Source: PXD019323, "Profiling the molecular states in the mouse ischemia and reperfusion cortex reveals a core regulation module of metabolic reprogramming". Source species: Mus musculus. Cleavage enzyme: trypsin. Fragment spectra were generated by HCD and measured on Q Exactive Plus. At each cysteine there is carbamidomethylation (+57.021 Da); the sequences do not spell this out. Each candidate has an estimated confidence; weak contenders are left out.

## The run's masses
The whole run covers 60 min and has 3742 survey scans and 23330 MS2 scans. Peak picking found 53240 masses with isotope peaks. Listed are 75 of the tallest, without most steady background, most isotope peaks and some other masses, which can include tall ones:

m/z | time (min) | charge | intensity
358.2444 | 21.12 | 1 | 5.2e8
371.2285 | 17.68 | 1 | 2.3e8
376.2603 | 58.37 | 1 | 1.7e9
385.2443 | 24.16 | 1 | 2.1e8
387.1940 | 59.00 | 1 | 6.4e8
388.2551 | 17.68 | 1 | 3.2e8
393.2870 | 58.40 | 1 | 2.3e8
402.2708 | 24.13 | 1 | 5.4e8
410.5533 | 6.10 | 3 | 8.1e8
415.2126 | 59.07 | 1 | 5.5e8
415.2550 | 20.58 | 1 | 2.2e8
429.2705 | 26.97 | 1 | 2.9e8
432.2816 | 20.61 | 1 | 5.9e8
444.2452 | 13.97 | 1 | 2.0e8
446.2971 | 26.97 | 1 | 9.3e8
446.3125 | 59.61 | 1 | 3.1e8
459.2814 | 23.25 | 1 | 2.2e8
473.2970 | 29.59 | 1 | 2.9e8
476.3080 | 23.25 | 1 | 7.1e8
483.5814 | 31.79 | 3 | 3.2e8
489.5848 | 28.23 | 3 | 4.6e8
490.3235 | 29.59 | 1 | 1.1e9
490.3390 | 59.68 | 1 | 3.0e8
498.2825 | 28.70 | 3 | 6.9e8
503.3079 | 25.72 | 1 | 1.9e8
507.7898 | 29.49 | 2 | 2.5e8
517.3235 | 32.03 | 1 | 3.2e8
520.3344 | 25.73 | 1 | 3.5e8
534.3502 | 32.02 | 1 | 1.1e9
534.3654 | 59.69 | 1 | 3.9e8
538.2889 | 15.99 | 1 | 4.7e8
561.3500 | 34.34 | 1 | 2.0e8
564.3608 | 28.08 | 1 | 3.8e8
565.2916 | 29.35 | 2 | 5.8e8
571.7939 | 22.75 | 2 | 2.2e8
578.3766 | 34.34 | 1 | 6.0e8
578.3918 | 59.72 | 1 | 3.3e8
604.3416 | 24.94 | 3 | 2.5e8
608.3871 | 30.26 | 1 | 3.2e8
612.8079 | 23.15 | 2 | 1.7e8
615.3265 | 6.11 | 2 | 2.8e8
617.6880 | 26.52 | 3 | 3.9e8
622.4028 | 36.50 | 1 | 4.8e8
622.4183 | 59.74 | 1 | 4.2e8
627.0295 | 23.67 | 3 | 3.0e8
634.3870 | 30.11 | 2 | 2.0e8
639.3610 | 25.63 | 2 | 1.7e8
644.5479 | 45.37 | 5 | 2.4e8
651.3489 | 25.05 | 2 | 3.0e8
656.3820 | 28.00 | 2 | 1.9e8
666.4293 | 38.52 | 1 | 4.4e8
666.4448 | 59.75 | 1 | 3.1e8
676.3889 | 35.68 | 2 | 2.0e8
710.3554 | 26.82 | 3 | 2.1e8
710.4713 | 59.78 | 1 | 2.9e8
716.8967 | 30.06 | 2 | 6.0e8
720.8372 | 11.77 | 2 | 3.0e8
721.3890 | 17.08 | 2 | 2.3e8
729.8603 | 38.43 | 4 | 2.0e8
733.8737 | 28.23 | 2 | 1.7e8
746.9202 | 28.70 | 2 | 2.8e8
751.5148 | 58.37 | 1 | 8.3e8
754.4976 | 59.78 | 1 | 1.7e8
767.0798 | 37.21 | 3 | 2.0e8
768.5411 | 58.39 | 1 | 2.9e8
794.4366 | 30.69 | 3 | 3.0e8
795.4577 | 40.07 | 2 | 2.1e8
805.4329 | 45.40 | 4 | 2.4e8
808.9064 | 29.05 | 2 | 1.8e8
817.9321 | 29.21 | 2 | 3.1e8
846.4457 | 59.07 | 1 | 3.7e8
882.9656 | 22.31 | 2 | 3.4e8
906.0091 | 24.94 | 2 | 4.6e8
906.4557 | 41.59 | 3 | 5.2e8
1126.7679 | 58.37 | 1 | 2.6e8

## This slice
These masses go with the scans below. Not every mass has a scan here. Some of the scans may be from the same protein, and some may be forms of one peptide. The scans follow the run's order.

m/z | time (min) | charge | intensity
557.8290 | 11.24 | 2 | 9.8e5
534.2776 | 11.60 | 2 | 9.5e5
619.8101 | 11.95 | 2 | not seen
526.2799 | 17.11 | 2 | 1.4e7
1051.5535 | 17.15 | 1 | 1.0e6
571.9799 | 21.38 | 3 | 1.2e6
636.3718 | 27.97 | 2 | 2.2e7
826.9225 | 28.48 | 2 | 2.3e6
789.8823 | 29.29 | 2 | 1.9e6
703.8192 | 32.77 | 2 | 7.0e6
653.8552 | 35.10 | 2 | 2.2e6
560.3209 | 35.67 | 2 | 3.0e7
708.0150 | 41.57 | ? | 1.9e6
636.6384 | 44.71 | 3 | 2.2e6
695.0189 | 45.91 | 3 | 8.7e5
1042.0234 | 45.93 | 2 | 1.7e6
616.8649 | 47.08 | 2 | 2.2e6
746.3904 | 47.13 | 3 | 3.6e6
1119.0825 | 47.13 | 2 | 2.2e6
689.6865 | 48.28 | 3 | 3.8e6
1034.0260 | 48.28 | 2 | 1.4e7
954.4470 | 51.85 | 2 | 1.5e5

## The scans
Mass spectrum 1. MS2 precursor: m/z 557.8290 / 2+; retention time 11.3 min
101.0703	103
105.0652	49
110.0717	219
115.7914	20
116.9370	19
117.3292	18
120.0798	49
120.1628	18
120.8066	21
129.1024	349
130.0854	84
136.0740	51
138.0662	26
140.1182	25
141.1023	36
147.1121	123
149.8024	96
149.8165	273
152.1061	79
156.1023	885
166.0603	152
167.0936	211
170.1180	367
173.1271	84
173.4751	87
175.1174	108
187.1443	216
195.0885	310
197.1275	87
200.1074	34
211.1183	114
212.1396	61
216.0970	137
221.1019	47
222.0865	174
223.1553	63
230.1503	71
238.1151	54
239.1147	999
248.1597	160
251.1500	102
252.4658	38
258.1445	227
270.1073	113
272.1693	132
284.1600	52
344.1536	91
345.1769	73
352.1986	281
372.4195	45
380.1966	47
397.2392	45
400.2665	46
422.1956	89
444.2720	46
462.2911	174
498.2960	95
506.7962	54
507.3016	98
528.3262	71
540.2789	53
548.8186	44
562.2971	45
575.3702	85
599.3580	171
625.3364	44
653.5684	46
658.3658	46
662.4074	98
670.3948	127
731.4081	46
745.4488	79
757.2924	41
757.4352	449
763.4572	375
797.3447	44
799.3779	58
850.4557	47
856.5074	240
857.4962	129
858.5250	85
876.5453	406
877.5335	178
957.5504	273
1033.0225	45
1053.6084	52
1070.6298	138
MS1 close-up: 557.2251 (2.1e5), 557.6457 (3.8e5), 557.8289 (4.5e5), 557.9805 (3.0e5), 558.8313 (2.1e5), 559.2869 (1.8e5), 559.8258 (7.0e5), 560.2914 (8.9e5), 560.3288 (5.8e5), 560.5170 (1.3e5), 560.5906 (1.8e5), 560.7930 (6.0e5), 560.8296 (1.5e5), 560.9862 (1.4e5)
Peak annotations:
  147.11 y1
  248.16 y2
  462.29 y3
  575.37 y4
  662.41 y5
  763.46 y6
  876.55 y7
  507.30 y8++
  239.11 b2
  352.20 b3
  540.28 b5
  129.10 y1-H2O
  130.09 y1-NH3
  230.15 y2-H2O
  745.45 y6-H2O
  858.53 y7-H2O
  498.30 y8-H2O++
  221.10 b2-H2O
  850.46 b7-NH3
  211.12 a2
  548.82 parent-H2O++
  110.07 imm. H
Candidate sequences: {"THLTSLK(+86.04)TK": "90%"}

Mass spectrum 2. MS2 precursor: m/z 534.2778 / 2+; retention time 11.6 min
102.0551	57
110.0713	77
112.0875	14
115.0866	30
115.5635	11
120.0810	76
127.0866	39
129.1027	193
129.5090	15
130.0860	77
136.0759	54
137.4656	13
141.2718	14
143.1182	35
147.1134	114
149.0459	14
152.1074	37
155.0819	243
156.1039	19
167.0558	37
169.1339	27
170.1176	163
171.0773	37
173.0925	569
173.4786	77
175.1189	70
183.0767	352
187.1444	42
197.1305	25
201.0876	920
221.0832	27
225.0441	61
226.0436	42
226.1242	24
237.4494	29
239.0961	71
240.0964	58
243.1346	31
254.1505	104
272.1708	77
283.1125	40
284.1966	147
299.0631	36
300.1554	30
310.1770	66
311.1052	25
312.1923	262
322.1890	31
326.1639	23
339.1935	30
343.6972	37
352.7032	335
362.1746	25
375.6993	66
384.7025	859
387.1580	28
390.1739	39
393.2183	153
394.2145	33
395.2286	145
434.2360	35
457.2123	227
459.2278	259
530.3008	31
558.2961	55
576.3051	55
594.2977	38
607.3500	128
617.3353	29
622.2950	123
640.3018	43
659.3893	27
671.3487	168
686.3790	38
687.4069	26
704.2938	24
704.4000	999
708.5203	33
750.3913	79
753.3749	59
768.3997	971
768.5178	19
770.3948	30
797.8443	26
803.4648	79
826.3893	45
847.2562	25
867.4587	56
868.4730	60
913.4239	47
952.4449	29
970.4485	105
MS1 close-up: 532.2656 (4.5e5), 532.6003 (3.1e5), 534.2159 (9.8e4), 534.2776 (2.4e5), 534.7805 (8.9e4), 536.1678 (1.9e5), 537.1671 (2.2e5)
Peak annotations:
  147.11 y1
  310.18 y2
  457.21 y3
  671.35 y4
  768.40 y5
  384.70 y5++
  867.46 y6
  434.24 y6++
  201.09 b2
  300.16 b3
  129.10 y1-H2O
  130.09 y1-NH3
  607.35 y4-CH4SO
  704.40 y5-CH4SO
  352.70 y5-CH4SO++
  803.46 y6-CH4SO
  183.08 b2-H2O
  102.06 a1
  173.09 a2
  169.13 VP-CO internal
  197.13 VP internal
  283.11 M(+15.99)Y-CO internal
  284.20 PK(+86.04)-CO internal
  311.11 M(+15.99)Y internal
  312.19 PK(+86.04) internal
  362.17 K(+86.04)M(+15.99) internal
  459.23 PK(+86.04)M(+15.99) internal
  558.30 VPK(+86.04)M(+15.99) internal
  622.30 PK(+86.04)M(+15.99)Y internal
  136.08 imm. Y
Candidate sequences: {"EAVPK(+86.04)M(+15.99)YK": "90%"}

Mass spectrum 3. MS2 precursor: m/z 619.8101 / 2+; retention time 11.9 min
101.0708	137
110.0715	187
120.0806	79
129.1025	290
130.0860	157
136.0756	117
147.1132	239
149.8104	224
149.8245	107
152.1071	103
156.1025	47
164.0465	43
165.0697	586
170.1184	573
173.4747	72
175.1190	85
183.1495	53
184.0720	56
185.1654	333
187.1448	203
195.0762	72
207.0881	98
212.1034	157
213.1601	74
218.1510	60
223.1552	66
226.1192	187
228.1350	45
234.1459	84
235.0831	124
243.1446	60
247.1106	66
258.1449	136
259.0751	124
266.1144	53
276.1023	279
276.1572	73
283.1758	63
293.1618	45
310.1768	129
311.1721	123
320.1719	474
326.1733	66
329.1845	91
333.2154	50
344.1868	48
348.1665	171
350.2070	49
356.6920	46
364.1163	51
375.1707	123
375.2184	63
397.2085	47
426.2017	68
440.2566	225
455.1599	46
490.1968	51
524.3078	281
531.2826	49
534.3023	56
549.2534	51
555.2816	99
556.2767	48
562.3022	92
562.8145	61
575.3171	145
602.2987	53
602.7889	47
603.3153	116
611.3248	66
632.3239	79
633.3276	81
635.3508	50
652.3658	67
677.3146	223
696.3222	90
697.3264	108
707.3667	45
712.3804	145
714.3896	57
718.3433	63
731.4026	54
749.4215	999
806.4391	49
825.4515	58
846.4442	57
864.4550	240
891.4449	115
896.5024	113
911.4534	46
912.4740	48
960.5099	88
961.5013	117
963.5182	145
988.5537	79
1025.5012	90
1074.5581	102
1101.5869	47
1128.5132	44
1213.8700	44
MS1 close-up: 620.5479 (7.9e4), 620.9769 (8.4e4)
Peak annotations:
  147.11 y1
  310.18 y2
  524.31 y3
  652.37 y4
  749.42 y5
  375.22 y5++
  864.46 y6
  963.52 y7
  276.10 b2
  375.17 b3
  490.20 b4
  129.10 y1-H2O
  130.09 y1-NH3
  846.44 y6-H2O
  1074.56 y8-NH3
  212.10 b2-CH4SO
  259.08 b2-NH3
  311.17 b3-CH4SO
  426.20 b4-CH4SO
  555.28 DPQK(+86.04) internal
  603.32 PQK(+86.04)Y internal
  101.07 imm. Q
  136.08 imm. Y
Candidate sequences: {"M(+15.99)QVDPQK(+86.04)YK": "90%"}

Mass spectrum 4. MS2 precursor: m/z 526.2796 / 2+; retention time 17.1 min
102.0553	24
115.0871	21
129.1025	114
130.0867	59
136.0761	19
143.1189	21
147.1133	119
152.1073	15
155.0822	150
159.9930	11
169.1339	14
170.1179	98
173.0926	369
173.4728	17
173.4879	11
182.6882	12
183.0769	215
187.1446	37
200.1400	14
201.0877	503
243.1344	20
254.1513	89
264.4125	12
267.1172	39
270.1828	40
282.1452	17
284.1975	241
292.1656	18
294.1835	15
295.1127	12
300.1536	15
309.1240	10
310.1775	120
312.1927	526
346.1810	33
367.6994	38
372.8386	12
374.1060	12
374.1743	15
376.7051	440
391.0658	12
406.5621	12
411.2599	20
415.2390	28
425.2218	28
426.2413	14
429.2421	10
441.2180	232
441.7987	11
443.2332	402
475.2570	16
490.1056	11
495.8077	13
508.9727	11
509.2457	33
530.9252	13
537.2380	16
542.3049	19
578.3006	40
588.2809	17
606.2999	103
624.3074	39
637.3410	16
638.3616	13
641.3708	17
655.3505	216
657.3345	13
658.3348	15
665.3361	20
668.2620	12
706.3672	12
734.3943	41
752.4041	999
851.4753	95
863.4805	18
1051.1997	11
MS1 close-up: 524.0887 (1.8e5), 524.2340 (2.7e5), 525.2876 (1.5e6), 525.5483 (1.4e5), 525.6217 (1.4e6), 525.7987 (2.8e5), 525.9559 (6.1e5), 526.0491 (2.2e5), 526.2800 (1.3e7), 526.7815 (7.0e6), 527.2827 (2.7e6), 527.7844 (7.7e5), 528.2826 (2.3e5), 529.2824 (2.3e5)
Against scan 2, this peptide measures about 16.00 Da lighter. The peaks in common include scan 2's b2, b3, y1 and y2. Moved by the same mass, divided by the ion's charge: scan 2's y3 to 441.22, y4 to 655.35, y5 to 752.40, y5++ to 376.71, y6 to 851.48.
Peak annotations:
  147.11 y1
  310.18 y2
  441.22 y3
  655.35 y4
  752.40 y5
  376.71 y5++
  851.48 y6
  426.24 y6++
  201.09 b2
  300.15 b3
  129.10 y1-H2O
  130.09 y1-NH3
  292.17 y2-H2O
  637.34 y4-H2O
  183.08 b2-H2O
  282.15 b3-H2O
  102.06 a1
  173.09 a2
  267.12 MY-CO internal
  284.20 PK(+86.04)-CO internal
  295.11 MY internal
  312.19 PK(+86.04) internal
  346.18 K(+86.04)M internal
  411.26 VPK(+86.04) internal
  443.23 PK(+86.04)M internal
  509.25 K(+86.04)MY internal
  542.30 VPK(+86.04)M internal
  606.30 PK(+86.04)MY internal
  136.08 imm. Y
Candidate sequences: {"EAVPK(+86.04)MYK": "90%"}

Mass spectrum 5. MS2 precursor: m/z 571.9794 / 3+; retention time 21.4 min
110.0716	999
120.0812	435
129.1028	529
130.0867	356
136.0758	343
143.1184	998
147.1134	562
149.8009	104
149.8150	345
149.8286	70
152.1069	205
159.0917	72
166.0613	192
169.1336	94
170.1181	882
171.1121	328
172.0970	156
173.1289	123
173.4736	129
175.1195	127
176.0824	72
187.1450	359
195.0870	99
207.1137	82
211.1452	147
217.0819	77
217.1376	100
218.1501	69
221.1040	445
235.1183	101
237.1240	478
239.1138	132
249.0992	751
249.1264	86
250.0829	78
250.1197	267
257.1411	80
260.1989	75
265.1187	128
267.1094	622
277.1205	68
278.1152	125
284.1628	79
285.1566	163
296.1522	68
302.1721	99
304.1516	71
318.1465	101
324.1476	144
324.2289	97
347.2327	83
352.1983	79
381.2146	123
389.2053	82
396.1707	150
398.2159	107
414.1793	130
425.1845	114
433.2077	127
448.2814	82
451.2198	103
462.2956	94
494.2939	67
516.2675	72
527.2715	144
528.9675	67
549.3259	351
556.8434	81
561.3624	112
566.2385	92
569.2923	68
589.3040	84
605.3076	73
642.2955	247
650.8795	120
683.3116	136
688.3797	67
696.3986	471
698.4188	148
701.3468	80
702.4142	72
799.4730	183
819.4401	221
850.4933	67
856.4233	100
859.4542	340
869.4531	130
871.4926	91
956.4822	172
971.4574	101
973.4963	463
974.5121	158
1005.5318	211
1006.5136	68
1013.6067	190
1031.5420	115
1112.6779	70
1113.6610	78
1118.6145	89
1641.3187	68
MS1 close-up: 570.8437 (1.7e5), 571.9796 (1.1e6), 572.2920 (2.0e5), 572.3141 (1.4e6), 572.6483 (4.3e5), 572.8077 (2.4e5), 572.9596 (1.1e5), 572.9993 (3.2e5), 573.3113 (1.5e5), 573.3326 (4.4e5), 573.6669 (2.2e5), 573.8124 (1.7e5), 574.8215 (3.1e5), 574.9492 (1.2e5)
Peak annotations:
  147.11 y1
  260.20 y2
  347.23 y3
  448.28 y4
  561.36 y5
  698.42 y6
  799.47 y7
  1013.61 y8
  1112.68 y9
  556.84 y9++
  650.88 y11++
  528.97 y13+++
  267.11 b2
  414.18 b3
  129.10 y1-H2O
  130.09 y1-NH3
  249.10 b2-H2O
  396.17 b3-H2O
  683.31 b6-H2O
  239.11 a2
  284.16 LTS-H2O internal
  302.17 LTS internal
  352.20 THL internal
  110.07 imm. H
  120.08 imm. F
Candidate sequences: {"EHFSTVK(+86.04)THLTSLK": "90%"}

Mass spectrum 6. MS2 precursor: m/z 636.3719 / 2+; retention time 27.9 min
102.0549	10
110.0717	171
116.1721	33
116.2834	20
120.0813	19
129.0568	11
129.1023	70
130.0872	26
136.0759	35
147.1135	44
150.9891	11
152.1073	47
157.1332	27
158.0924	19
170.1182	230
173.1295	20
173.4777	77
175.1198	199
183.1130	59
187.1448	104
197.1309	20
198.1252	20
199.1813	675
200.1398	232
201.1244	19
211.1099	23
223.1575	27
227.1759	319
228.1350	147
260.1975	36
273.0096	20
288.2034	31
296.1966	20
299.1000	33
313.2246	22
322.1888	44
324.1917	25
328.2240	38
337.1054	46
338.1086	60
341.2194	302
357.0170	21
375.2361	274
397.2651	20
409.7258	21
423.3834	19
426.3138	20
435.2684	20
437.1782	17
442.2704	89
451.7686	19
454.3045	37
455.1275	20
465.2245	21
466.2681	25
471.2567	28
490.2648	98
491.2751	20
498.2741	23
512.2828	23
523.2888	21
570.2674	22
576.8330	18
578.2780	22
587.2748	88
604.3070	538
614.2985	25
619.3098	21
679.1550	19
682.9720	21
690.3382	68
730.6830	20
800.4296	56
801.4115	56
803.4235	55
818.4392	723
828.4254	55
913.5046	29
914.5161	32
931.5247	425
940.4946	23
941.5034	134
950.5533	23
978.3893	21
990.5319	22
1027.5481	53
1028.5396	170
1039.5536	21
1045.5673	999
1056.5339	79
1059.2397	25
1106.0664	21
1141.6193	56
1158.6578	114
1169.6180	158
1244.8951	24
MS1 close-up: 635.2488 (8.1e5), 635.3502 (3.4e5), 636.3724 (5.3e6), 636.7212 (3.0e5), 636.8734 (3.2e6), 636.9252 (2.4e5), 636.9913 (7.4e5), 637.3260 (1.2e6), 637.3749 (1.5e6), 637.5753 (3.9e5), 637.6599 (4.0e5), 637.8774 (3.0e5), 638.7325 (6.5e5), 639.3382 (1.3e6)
Peak annotations:
  175.12 y1
  288.20 y2
  375.24 y3
  490.26 y4
  604.31 y5
  818.44 y6
  409.73 y6++
  931.52 y7
  466.27 y7++
  1045.57 y8
  523.29 y8++
  1158.66 y9
  227.18 b2
  341.22 b3
  454.30 b4
  158.09 y1-NH3
  587.27 y5-NH3
  800.43 y6-H2O
  801.41 y6-NH3
  913.50 y7-H2O
  1027.55 y8-H2O
  1028.54 y8-NH3
  1141.62 y9-NH3
  324.19 b3-NH3
  199.18 a2
  313.22 a3
  173.13 SL-CO internal
  183.11 SL-H2O internal
  200.14 LN-CO internal
  201.12 SL internal
  228.14 LN internal
  328.22 LK(+86.04) internal
  442.27 NLK(+86.04) internal
  914.52 y7-H2O isotope
Candidate sequences: {"LLNLK(+86.04)NDSLR": "90%"}

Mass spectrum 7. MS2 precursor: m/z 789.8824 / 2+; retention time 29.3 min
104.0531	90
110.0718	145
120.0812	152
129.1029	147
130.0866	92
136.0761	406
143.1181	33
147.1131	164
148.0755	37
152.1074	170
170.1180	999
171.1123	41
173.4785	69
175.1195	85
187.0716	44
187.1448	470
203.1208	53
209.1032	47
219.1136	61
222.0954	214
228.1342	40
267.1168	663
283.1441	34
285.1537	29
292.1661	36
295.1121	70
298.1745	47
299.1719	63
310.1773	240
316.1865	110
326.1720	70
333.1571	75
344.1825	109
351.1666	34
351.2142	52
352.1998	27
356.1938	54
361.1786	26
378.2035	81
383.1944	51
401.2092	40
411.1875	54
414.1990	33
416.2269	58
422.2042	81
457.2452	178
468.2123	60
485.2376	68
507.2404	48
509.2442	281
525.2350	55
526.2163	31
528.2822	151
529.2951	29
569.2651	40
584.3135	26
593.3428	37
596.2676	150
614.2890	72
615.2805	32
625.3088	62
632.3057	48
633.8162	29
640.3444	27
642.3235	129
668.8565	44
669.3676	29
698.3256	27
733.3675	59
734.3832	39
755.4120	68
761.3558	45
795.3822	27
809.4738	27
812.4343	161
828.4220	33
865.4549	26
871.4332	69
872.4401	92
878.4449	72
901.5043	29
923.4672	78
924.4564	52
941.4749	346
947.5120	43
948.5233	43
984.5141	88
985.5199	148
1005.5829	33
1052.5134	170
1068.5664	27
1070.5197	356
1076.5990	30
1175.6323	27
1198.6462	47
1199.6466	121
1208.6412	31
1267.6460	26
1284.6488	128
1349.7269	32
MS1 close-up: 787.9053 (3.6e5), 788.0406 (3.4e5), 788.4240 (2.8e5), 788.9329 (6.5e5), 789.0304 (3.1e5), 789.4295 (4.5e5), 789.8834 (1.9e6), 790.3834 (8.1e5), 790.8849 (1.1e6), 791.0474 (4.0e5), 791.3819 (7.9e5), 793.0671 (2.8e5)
Peak annotations:
  147.11 y1
  310.18 y2
  457.25 y3
  528.28 y4
  642.32 y5
  755.41 y6
  812.43 y7
  941.47 y8
  1070.52 y9
  1284.65 y10
  295.11 b2
  509.24 b3
  129.10 y1-H2O
  130.09 y1-NH3
  292.17 y2-H2O
  923.47 y8-H2O
  924.46 y8-NH3
  1052.51 y9-H2O
  267.12 a2
  143.12 GL-CO internal
  171.11 GL internal
  187.07 EG internal
  219.11 AF internal
  228.13 LN internal
  299.17 LNA internal
  316.19 K(+86.04)E-CO internal
  326.17 K(+86.04)E-H2O internal
  333.16 NAF internal
  344.18 K(+86.04)E internal
  356.19 GLNA internal
  378.20 YK(+86.04) internal
  414.20 EGLN internal
  104.05 imm. M
  120.08 imm. F
  136.08 imm. Y
Candidate sequences: {"MYK(+86.04)EEGLNAFYK": "90%"}

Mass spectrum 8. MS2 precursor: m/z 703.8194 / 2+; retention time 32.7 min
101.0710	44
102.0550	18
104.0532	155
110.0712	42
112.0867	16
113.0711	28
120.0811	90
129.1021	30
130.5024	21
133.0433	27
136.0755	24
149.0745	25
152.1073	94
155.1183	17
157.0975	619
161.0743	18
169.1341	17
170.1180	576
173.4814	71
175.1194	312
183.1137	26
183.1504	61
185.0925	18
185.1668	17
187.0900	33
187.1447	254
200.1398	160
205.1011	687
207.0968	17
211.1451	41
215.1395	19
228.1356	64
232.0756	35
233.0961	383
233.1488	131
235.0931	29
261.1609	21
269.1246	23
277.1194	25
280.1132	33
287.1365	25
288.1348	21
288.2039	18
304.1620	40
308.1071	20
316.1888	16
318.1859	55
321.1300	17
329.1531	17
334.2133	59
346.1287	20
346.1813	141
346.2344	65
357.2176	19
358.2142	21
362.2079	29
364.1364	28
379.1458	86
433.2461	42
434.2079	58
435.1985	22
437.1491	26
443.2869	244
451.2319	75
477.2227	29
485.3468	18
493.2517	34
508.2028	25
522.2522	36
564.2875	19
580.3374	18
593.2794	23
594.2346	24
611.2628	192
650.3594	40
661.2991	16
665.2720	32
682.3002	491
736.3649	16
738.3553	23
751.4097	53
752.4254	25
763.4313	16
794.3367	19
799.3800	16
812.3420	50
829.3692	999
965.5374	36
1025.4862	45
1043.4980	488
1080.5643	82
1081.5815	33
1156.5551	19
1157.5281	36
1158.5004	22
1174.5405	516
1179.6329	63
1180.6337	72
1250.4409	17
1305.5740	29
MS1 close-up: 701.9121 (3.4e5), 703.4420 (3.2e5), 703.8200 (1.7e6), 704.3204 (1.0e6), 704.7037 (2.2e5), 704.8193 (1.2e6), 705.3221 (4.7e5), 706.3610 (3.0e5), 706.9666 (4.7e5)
Peak annotations:
  175.12 y1
  304.16 y2
  451.23 y3
  611.26 y4
  682.30 y5
  829.37 y6
  1043.50 y7
  522.25 y7++
  1174.54 y8
  1305.57 y9
  233.10 b2
  364.14 b3
  287.14 y2-NH3
  434.21 y3-NH3
  594.23 y4-NH3
  665.27 y5-NH3
  812.34 y6-NH3
  1025.49 y7-H2O
  346.13 b3-H2O
  205.10 a2
  232.08 AC internal
  277.12 FE internal
  280.11 CF-CO internal
  308.11 CF internal
  318.19 MK(+86.04)-CO internal
  334.21 K(+86.04)F-CO internal
  346.18 MK(+86.04) internal
  362.21 K(+86.04)F internal
  379.15 FAC internal
  433.25 K(+86.04)FA internal
  437.15 CFE internal
  477.22 MMK(+86.04) internal
  493.25 MK(+86.04)F internal
  564.29 MK(+86.04)FA internal
  593.28 K(+86.04)FAC internal
  102.06 imm. E
  104.05 imm. M
  112.09 imm. R-NH3
  120.08 imm. F
  133.04 imm. C(cam)
Candidate sequences: {"TMMK(+86.04)FACFER": "90%"}

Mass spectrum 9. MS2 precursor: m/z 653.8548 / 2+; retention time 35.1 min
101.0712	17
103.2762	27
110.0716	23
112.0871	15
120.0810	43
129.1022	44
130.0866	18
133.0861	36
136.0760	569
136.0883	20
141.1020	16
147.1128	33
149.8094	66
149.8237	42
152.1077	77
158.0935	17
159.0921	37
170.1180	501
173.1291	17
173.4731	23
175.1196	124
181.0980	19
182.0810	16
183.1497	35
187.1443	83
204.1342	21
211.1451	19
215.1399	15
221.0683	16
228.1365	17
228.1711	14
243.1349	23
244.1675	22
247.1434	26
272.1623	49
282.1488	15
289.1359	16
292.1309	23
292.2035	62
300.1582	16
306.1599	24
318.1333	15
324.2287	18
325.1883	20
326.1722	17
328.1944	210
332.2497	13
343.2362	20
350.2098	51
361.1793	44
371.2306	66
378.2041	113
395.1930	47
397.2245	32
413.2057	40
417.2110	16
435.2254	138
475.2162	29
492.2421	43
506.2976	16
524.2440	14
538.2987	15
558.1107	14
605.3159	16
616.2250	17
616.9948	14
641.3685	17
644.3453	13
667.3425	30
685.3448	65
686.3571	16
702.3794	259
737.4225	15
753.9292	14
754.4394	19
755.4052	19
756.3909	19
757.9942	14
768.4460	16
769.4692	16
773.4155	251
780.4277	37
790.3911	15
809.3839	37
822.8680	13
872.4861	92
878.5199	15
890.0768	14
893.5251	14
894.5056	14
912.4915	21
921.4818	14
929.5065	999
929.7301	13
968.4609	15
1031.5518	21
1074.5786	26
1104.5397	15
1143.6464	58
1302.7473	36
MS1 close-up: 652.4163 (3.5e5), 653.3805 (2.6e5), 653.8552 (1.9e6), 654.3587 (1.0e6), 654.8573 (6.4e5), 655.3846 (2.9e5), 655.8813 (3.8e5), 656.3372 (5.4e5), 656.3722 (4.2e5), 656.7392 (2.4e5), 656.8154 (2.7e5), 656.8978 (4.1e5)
Peak annotations:
  175.12 y1
  306.16 y2
  492.24 y3
  773.42 y6
  872.49 y7
  929.51 y8
  1143.65 y9
  378.20 b2
  435.23 b3
  702.38 b6
  158.09 y1-NH3
  289.14 y2-NH3
  475.22 y3-NH3
  756.39 y6-NH3
  912.49 y8-NH3
  361.18 b2-NH3
  417.21 b3-H2O
  350.21 a2
  183.15 PL-CO internal
  211.15 PL internal
  228.14 GVA internal
  244.17 K(+86.04)G-CO internal
  272.16 K(+86.04)G internal
  325.19 GVAP internal
  371.23 K(+86.04)GV internal
  397.22 PLW internal
  112.09 imm. R-NH3
  136.08 imm. Y
  159.09 imm. W
Candidate sequences: {"YK(+86.04)GVAPLWMR": "90%"}

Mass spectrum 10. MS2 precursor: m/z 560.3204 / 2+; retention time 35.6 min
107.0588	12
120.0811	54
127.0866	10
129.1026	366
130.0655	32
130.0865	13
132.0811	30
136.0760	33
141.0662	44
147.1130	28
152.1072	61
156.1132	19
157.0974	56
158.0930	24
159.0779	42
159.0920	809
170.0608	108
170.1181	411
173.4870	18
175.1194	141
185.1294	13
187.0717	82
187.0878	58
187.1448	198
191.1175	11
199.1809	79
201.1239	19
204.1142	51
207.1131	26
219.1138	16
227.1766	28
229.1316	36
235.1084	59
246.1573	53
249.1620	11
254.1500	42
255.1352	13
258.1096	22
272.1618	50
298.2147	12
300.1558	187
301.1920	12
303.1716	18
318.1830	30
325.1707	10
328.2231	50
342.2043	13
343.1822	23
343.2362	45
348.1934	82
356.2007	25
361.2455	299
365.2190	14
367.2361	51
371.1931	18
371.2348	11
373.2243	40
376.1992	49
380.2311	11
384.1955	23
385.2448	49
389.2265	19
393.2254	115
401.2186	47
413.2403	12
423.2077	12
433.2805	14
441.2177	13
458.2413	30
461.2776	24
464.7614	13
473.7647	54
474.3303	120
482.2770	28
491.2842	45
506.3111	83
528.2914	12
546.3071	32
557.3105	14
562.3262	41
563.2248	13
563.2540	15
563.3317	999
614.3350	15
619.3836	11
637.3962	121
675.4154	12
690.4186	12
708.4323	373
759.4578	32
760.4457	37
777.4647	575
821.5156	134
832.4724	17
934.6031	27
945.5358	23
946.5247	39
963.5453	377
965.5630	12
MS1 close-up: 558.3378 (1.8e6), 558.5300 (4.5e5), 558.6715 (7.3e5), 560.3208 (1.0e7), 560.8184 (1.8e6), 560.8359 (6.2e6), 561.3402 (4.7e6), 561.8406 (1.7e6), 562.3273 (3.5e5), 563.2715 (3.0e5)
Peak annotations:
  175.12 y1
  246.16 y2
  393.23 y3
  506.31 y4
  563.33 y5
  777.46 y6
  963.55 y7
  482.28 y7++
  157.10 b2
  343.18 b3
  557.31 b4
  614.34 b5
  158.09 y1-NH3
  229.13 y2-NH3
  376.20 y3-NH3
  546.31 y5-NH3
  760.45 y6-NH3
  946.52 y7-NH3
  473.76 y7-NH3++
  325.17 b3-H2O
  129.10 a2
  191.12 FA-CO internal
  219.11 FA internal
  272.16 K(+86.04)G internal
  318.18 GLF internal
  373.22 WK(+86.04)-CO internal
  385.24 K(+86.04)GL internal
  401.22 WK(+86.04) internal
  458.24 WK(+86.04)G internal
  120.08 imm. F
  159.09 imm. W
Candidate sequences: {"GVWK(+86.04)GLFAR": "90%"}

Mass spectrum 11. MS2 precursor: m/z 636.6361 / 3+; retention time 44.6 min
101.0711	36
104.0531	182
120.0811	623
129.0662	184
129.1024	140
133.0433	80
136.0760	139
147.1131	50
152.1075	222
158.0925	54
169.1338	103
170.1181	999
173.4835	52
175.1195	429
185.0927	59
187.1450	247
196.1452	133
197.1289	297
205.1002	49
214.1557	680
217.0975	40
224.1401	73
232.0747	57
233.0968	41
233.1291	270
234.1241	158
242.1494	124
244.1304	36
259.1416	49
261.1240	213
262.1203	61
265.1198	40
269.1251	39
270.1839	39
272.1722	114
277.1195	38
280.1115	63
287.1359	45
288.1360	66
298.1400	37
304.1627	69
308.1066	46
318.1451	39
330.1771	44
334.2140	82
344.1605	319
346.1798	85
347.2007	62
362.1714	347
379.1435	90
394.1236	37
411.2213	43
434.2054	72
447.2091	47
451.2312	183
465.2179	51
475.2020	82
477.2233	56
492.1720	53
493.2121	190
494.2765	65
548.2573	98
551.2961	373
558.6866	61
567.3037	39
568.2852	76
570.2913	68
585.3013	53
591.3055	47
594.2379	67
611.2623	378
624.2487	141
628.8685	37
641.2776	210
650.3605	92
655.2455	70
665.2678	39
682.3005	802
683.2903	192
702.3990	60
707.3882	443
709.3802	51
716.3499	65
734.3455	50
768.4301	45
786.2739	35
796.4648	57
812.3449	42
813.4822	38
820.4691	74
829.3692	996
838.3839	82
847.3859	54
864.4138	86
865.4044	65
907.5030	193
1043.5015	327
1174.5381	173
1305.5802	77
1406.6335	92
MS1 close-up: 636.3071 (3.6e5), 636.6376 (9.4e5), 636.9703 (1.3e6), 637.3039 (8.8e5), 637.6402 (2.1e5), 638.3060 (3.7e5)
Relative to scan 8, this peptide measures about 501.26 Da heavier. Shared peaks include scan 8's y2, y3, y4, y5, y6, y7, y8 and y9. Moved by the same mass: scan 8's b3 to 865.40 (b7 here).
Peak annotations:
  175.12 y1
  304.16 y2
  451.23 y3
  611.26 y4
  682.30 y5
  829.37 y6
  1043.50 y7
  1174.54 y8
  1305.58 y9
  1406.63 y10
  242.15 b2
  865.40 b7
  158.09 y1-NH3
  287.14 y2-NH3
  434.21 y3-NH3
  594.24 y4-NH3
  665.27 y5-NH3
  812.34 y6-NH3
  224.14 b2-H2O
  585.30 b5-H2O
  716.35 b6-H2O
  847.39 b7-H2O
  101.07 a1
  214.16 a2
  205.10 TM-CO internal
  232.07 AC internal
  233.10 TM internal
  233.13 PY-CO internal
  261.12 PY internal
  265.12 YT internal
  277.12 FE internal
  280.11 CF-CO internal
  308.11 CF internal
  344.16 PYT-H2O internal
  346.18 MK(+86.04) internal
  362.17 PYT internal
  379.14 FAC internal
  477.22 MMK(+86.04) internal
  493.21 PYTM internal
  838.38 PYTMMK(+86.04) internal
  104.05 imm. M
  120.08 imm. F
  133.04 imm. C(cam)
  136.08 imm. Y
Candidate sequences: {"QIPYTMMK(+86.04)FACFER": "90%"}

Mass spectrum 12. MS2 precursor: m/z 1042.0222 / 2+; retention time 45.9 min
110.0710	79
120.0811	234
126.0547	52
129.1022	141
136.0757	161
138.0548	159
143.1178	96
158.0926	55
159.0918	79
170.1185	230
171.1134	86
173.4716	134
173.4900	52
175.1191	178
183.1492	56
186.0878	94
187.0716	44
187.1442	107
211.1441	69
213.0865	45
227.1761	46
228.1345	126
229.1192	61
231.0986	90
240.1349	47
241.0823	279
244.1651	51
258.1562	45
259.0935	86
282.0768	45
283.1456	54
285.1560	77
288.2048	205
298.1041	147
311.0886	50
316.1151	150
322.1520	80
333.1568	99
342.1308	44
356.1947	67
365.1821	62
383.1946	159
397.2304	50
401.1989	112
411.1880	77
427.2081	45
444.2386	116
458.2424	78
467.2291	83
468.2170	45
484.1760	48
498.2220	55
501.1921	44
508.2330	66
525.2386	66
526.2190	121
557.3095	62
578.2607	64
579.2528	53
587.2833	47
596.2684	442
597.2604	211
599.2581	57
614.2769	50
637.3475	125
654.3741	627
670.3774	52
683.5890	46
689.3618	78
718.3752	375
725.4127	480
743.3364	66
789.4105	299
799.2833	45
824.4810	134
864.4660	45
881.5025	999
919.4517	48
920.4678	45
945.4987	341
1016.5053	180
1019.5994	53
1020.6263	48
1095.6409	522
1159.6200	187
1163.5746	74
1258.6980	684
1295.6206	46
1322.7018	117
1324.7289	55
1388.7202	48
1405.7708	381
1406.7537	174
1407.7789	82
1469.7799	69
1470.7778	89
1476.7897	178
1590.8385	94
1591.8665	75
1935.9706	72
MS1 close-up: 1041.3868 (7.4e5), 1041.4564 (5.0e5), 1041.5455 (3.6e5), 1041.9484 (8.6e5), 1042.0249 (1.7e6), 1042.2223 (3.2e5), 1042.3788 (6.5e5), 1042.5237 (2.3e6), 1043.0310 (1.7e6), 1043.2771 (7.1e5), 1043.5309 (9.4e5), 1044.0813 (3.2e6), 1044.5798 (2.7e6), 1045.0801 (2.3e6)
Peak annotations:
  175.12 y1
  322.15 y2
  508.23 y3
  718.38 y5
  789.41 y6
  945.50 y8
  1159.62 y9
  1322.70 y10
  1469.78 y11
  259.09 b2
  316.12 b3
  614.28 b6
  158.09 y1-NH3
  258.16 y2-CH4SO
  444.24 y3-CH4SO
  654.37 y5-CH4SO
  725.41 y6-CH4SO
  824.48 y7-CH4SO
  881.50 y8-CH4SO
  1095.64 y9-CH4SO
  1258.70 y10-CH4SO
  1405.77 y11-CH4SO
  1590.84 y13-CH4SO
  1935.97 y16-H2O
  241.08 b2-H2O
  298.10 b3-H2O
  411.19 b4-H2O
  525.24 b5-H2O
  526.22 b5-NH3
  596.27 b6-H2O
  597.26 b6-NH3
  743.34 b7-H2O
  231.10 a2
  228.13 GVA internal
  285.16 GLN internal
  333.16 NAF internal
  356.19 GLNA internal
  120.08 imm. F
  136.08 imm. Y
  159.09 imm. W
  1470.78 y11 isotope
Candidate sequences: {"EEGLNAFYK(+86.04)GVAPLWM(+15.99)R": "90%"}

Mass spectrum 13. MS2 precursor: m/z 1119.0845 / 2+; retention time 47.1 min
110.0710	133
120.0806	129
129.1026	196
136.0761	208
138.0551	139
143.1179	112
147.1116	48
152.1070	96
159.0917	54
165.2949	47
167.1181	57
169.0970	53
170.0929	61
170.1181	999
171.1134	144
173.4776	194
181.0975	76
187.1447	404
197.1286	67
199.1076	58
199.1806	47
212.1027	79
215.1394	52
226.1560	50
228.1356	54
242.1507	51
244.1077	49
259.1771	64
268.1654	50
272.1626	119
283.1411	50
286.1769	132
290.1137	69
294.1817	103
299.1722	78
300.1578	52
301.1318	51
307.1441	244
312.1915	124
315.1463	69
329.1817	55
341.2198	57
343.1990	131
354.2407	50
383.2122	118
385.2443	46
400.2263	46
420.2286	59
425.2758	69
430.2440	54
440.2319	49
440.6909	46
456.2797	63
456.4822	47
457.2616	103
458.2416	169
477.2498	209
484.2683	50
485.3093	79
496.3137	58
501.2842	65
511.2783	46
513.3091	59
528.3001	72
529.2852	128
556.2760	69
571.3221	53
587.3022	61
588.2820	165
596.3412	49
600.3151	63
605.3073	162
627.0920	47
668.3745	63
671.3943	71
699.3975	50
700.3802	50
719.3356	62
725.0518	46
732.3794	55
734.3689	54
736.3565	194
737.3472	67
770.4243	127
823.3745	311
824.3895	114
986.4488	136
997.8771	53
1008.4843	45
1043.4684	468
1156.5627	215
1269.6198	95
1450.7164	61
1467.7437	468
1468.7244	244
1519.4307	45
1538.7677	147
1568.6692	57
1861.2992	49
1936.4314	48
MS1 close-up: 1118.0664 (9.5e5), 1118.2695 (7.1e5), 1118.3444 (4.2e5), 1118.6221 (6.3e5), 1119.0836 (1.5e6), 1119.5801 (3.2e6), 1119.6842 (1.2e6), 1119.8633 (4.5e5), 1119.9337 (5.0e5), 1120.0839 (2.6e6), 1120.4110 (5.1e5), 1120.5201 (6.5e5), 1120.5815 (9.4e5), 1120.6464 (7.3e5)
Peak annotations:
  147.11 y1
  307.14 y2
  420.23 y3
  477.25 y4
  605.31 y5
  736.36 y6
  823.37 y7
  986.45 y8
  1043.47 y9
  1156.56 y10
  1269.62 y11
  1467.74 y13
  734.37 y13++
  1538.77 y14
  171.11 b2
  242.15 b3
  456.28 b4
  513.31 b5
  770.42 b7
  129.10 y1-H2O
  290.11 y2-NH3
  588.28 y5-NH3
  719.34 y6-NH3
  1450.72 y13-NH3
  143.12 a2
  485.31 a5
  294.18 PTL-H2O internal
  299.17 QGL internal
  312.19 PTL internal
  315.15 GWA internal
  343.20 AK(+86.04)G internal
  385.24 TLIG internal
  425.28 PTLI internal
  458.24 K(+86.04)GW internal
  136.08 imm. Y
  159.09 imm. W
Candidate sequences: {"GLAK(+86.04)GWAPTLIGYSMQGLCK": "90%"}

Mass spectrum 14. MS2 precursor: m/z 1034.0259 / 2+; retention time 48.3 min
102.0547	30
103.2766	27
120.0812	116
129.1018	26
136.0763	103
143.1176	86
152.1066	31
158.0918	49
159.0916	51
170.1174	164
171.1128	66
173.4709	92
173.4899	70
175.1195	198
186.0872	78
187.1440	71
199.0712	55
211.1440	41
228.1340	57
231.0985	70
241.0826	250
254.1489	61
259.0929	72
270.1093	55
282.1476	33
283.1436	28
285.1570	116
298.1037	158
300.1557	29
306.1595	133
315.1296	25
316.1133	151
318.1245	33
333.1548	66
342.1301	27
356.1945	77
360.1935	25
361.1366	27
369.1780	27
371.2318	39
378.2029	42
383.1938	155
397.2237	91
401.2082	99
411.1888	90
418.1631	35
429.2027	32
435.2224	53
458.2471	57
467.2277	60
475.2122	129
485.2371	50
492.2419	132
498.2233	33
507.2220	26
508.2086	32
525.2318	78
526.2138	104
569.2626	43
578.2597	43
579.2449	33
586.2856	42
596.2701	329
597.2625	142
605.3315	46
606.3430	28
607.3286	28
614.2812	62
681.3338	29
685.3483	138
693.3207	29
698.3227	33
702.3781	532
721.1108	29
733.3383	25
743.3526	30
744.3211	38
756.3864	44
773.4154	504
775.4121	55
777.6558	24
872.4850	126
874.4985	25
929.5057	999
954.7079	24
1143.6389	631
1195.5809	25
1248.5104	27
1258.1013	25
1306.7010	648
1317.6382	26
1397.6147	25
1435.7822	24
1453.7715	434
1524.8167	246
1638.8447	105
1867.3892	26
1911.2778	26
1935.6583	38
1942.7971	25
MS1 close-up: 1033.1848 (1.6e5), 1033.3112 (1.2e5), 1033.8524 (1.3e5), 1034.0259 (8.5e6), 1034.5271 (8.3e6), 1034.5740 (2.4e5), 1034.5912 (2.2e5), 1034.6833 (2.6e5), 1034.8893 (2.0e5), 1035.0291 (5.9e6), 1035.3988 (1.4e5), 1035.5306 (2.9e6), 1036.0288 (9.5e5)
Relative to scan 12, the neutral mass is about 15.99 Da lighter. Recurring here: scan 12's b2, b3, b6 and y1. Moved by the same mass: scan 12's y2 to 306.16, y3 to 492.24, y5 to 702.38, y6 to 773.42, y8 to 929.51.
Peak annotations:
  175.12 y1
  306.16 y2
  492.24 y3
  605.33 y4
  702.38 y5
  773.42 y6
  872.49 y7
  929.51 y8
  1143.64 y9
  1306.70 y10
  1453.77 y11
  1524.82 y12
  1638.84 y13
  259.09 b2
  316.11 b3
  429.20 b4
  614.28 b6
  1195.58 b10
  158.09 y1-NH3
  475.21 y3-NH3
  685.35 y5-NH3
  756.39 y6-NH3
  241.08 b2-H2O
  298.10 b3-H2O
  411.19 b4-H2O
  525.23 b5-H2O
  526.21 b5-NH3
  596.27 b6-H2O
  744.32 b7-NH3
  102.05 a1
  231.10 a2
  586.29 a6
  143.12 GL-CO internal
  171.11 GL internal
  186.09 NA internal
  211.14 PL internal
  228.13 LN internal
  282.15 EGL-H2O internal
  285.16 GLN internal
  300.16 EGL internal
  333.15 NAF internal
  356.19 GLNA internal
  371.23 K(+86.04)GV internal
  378.20 YK(+86.04) internal
  397.22 PLW internal
  435.22 YK(+86.04)G internal
  120.08 imm. F
  136.08 imm. Y
  159.09 imm. W
Candidate sequences: {"EEGLNAFYK(+86.04)GVAPLWMR": "90%"}

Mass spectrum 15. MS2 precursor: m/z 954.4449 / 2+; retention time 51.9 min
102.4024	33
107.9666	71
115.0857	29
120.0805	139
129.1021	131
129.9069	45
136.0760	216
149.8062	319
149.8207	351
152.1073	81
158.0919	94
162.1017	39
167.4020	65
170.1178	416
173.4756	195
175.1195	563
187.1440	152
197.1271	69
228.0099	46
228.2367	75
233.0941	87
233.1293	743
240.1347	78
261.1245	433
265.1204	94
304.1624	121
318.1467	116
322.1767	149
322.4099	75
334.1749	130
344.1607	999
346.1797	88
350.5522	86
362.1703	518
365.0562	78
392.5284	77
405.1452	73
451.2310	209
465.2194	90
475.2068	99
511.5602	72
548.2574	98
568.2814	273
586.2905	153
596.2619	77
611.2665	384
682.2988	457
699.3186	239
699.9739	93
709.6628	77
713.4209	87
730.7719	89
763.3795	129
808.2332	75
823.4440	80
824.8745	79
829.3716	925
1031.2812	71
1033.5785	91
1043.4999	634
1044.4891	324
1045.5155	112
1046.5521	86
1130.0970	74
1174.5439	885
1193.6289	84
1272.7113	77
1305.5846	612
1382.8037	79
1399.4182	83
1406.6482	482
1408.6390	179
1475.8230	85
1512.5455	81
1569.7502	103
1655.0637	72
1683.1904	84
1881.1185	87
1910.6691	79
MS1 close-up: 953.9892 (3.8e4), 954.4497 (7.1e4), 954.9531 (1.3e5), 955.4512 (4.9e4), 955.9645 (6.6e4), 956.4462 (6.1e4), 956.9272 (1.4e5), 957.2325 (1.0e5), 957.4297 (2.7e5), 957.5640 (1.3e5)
The same neutral mass as scan 11, at another charge, but 7 min later. Recurring here: scan 11's y2, y3, y4, y5, y6, y7, y8 and y9.
Peak annotations:
  175.12 y1
  304.16 y2
  451.23 y3
  611.27 y4
  682.30 y5
  829.37 y6
  1043.50 y7
  1174.54 y8
  1305.58 y9
  158.09 y1-NH3
  824.87 y12-H2O++
  322.18 b3-NH3
  586.29 b5-NH3
  344.16 PYT-H2O internal
  362.17 PYT internal
  120.08 imm. F
  136.08 imm. Y
Candidate sequences: {"QIPYTMMK(+86.04)FACFER": "90%"}

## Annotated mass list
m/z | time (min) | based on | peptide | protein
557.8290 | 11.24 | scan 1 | THLTSLK(+86.04)TK | Tsn
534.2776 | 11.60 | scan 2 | EAVPK(+86.04)M(+15.99)YK | Slc25a3
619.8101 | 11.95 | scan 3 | M(+15.99)QVDPQK(+86.04)YK | Slc25a3
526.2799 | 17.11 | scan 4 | EAVPK(+86.04)MYK | Slc25a3
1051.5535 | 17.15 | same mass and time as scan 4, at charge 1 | EAVPK(+86.04)MYK | Slc25a3
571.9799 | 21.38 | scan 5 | EHFSTVK(+86.04)THLTSLK | Tsn
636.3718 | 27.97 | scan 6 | LLNLK(+86.04)NDSLR | Tsn
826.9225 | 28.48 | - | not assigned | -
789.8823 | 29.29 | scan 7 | MYK(+86.04)EEGLNAFYK | Slc25a3
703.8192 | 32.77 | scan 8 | TMMK(+86.04)FACFER | Slc25a3
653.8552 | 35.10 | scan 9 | YK(+86.04)GVAPLWMR | Slc25a3
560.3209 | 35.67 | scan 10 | GVWK(+86.04)GLFAR | Slc25a3
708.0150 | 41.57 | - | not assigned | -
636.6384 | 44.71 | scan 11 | QIPYTMMK(+86.04)FACFER | Slc25a3
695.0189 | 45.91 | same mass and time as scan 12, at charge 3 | EEGLNAFYK(+86.04)GVAPLWM(+15.99)R | Slc25a3
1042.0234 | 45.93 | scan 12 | EEGLNAFYK(+86.04)GVAPLWM(+15.99)R | Slc25a3
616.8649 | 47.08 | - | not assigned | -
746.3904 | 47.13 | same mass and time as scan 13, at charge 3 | GLAK(+86.04)GWAPTLIGYSMQGLCK | Slc25a3
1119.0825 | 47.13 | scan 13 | GLAK(+86.04)GWAPTLIGYSMQGLCK | Slc25a3
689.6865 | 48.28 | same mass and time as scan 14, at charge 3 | EEGLNAFYK(+86.04)GVAPLWMR | Slc25a3
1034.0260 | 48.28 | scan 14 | EEGLNAFYK(+86.04)GVAPLWMR | Slc25a3
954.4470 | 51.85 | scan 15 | QIPYTMMK(+86.04)FACFER | Slc25a3

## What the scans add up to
- Scans 1, 5 and 6: 3 peptides of Translin (Tsn, Q62348). These scans cover residues 63-78 and 183-192 of its 228 residues.
- Scans 2, 3, 4, 7, 8, 9, 10, 11, 12, 13, 14 and 15: 9 peptides of Solute carrier family 25 member 3 (Slc25a3, Q8VEM8). These scans cover residues 88-96, 113-132, 197-235 and 305-313 of its 357 residues.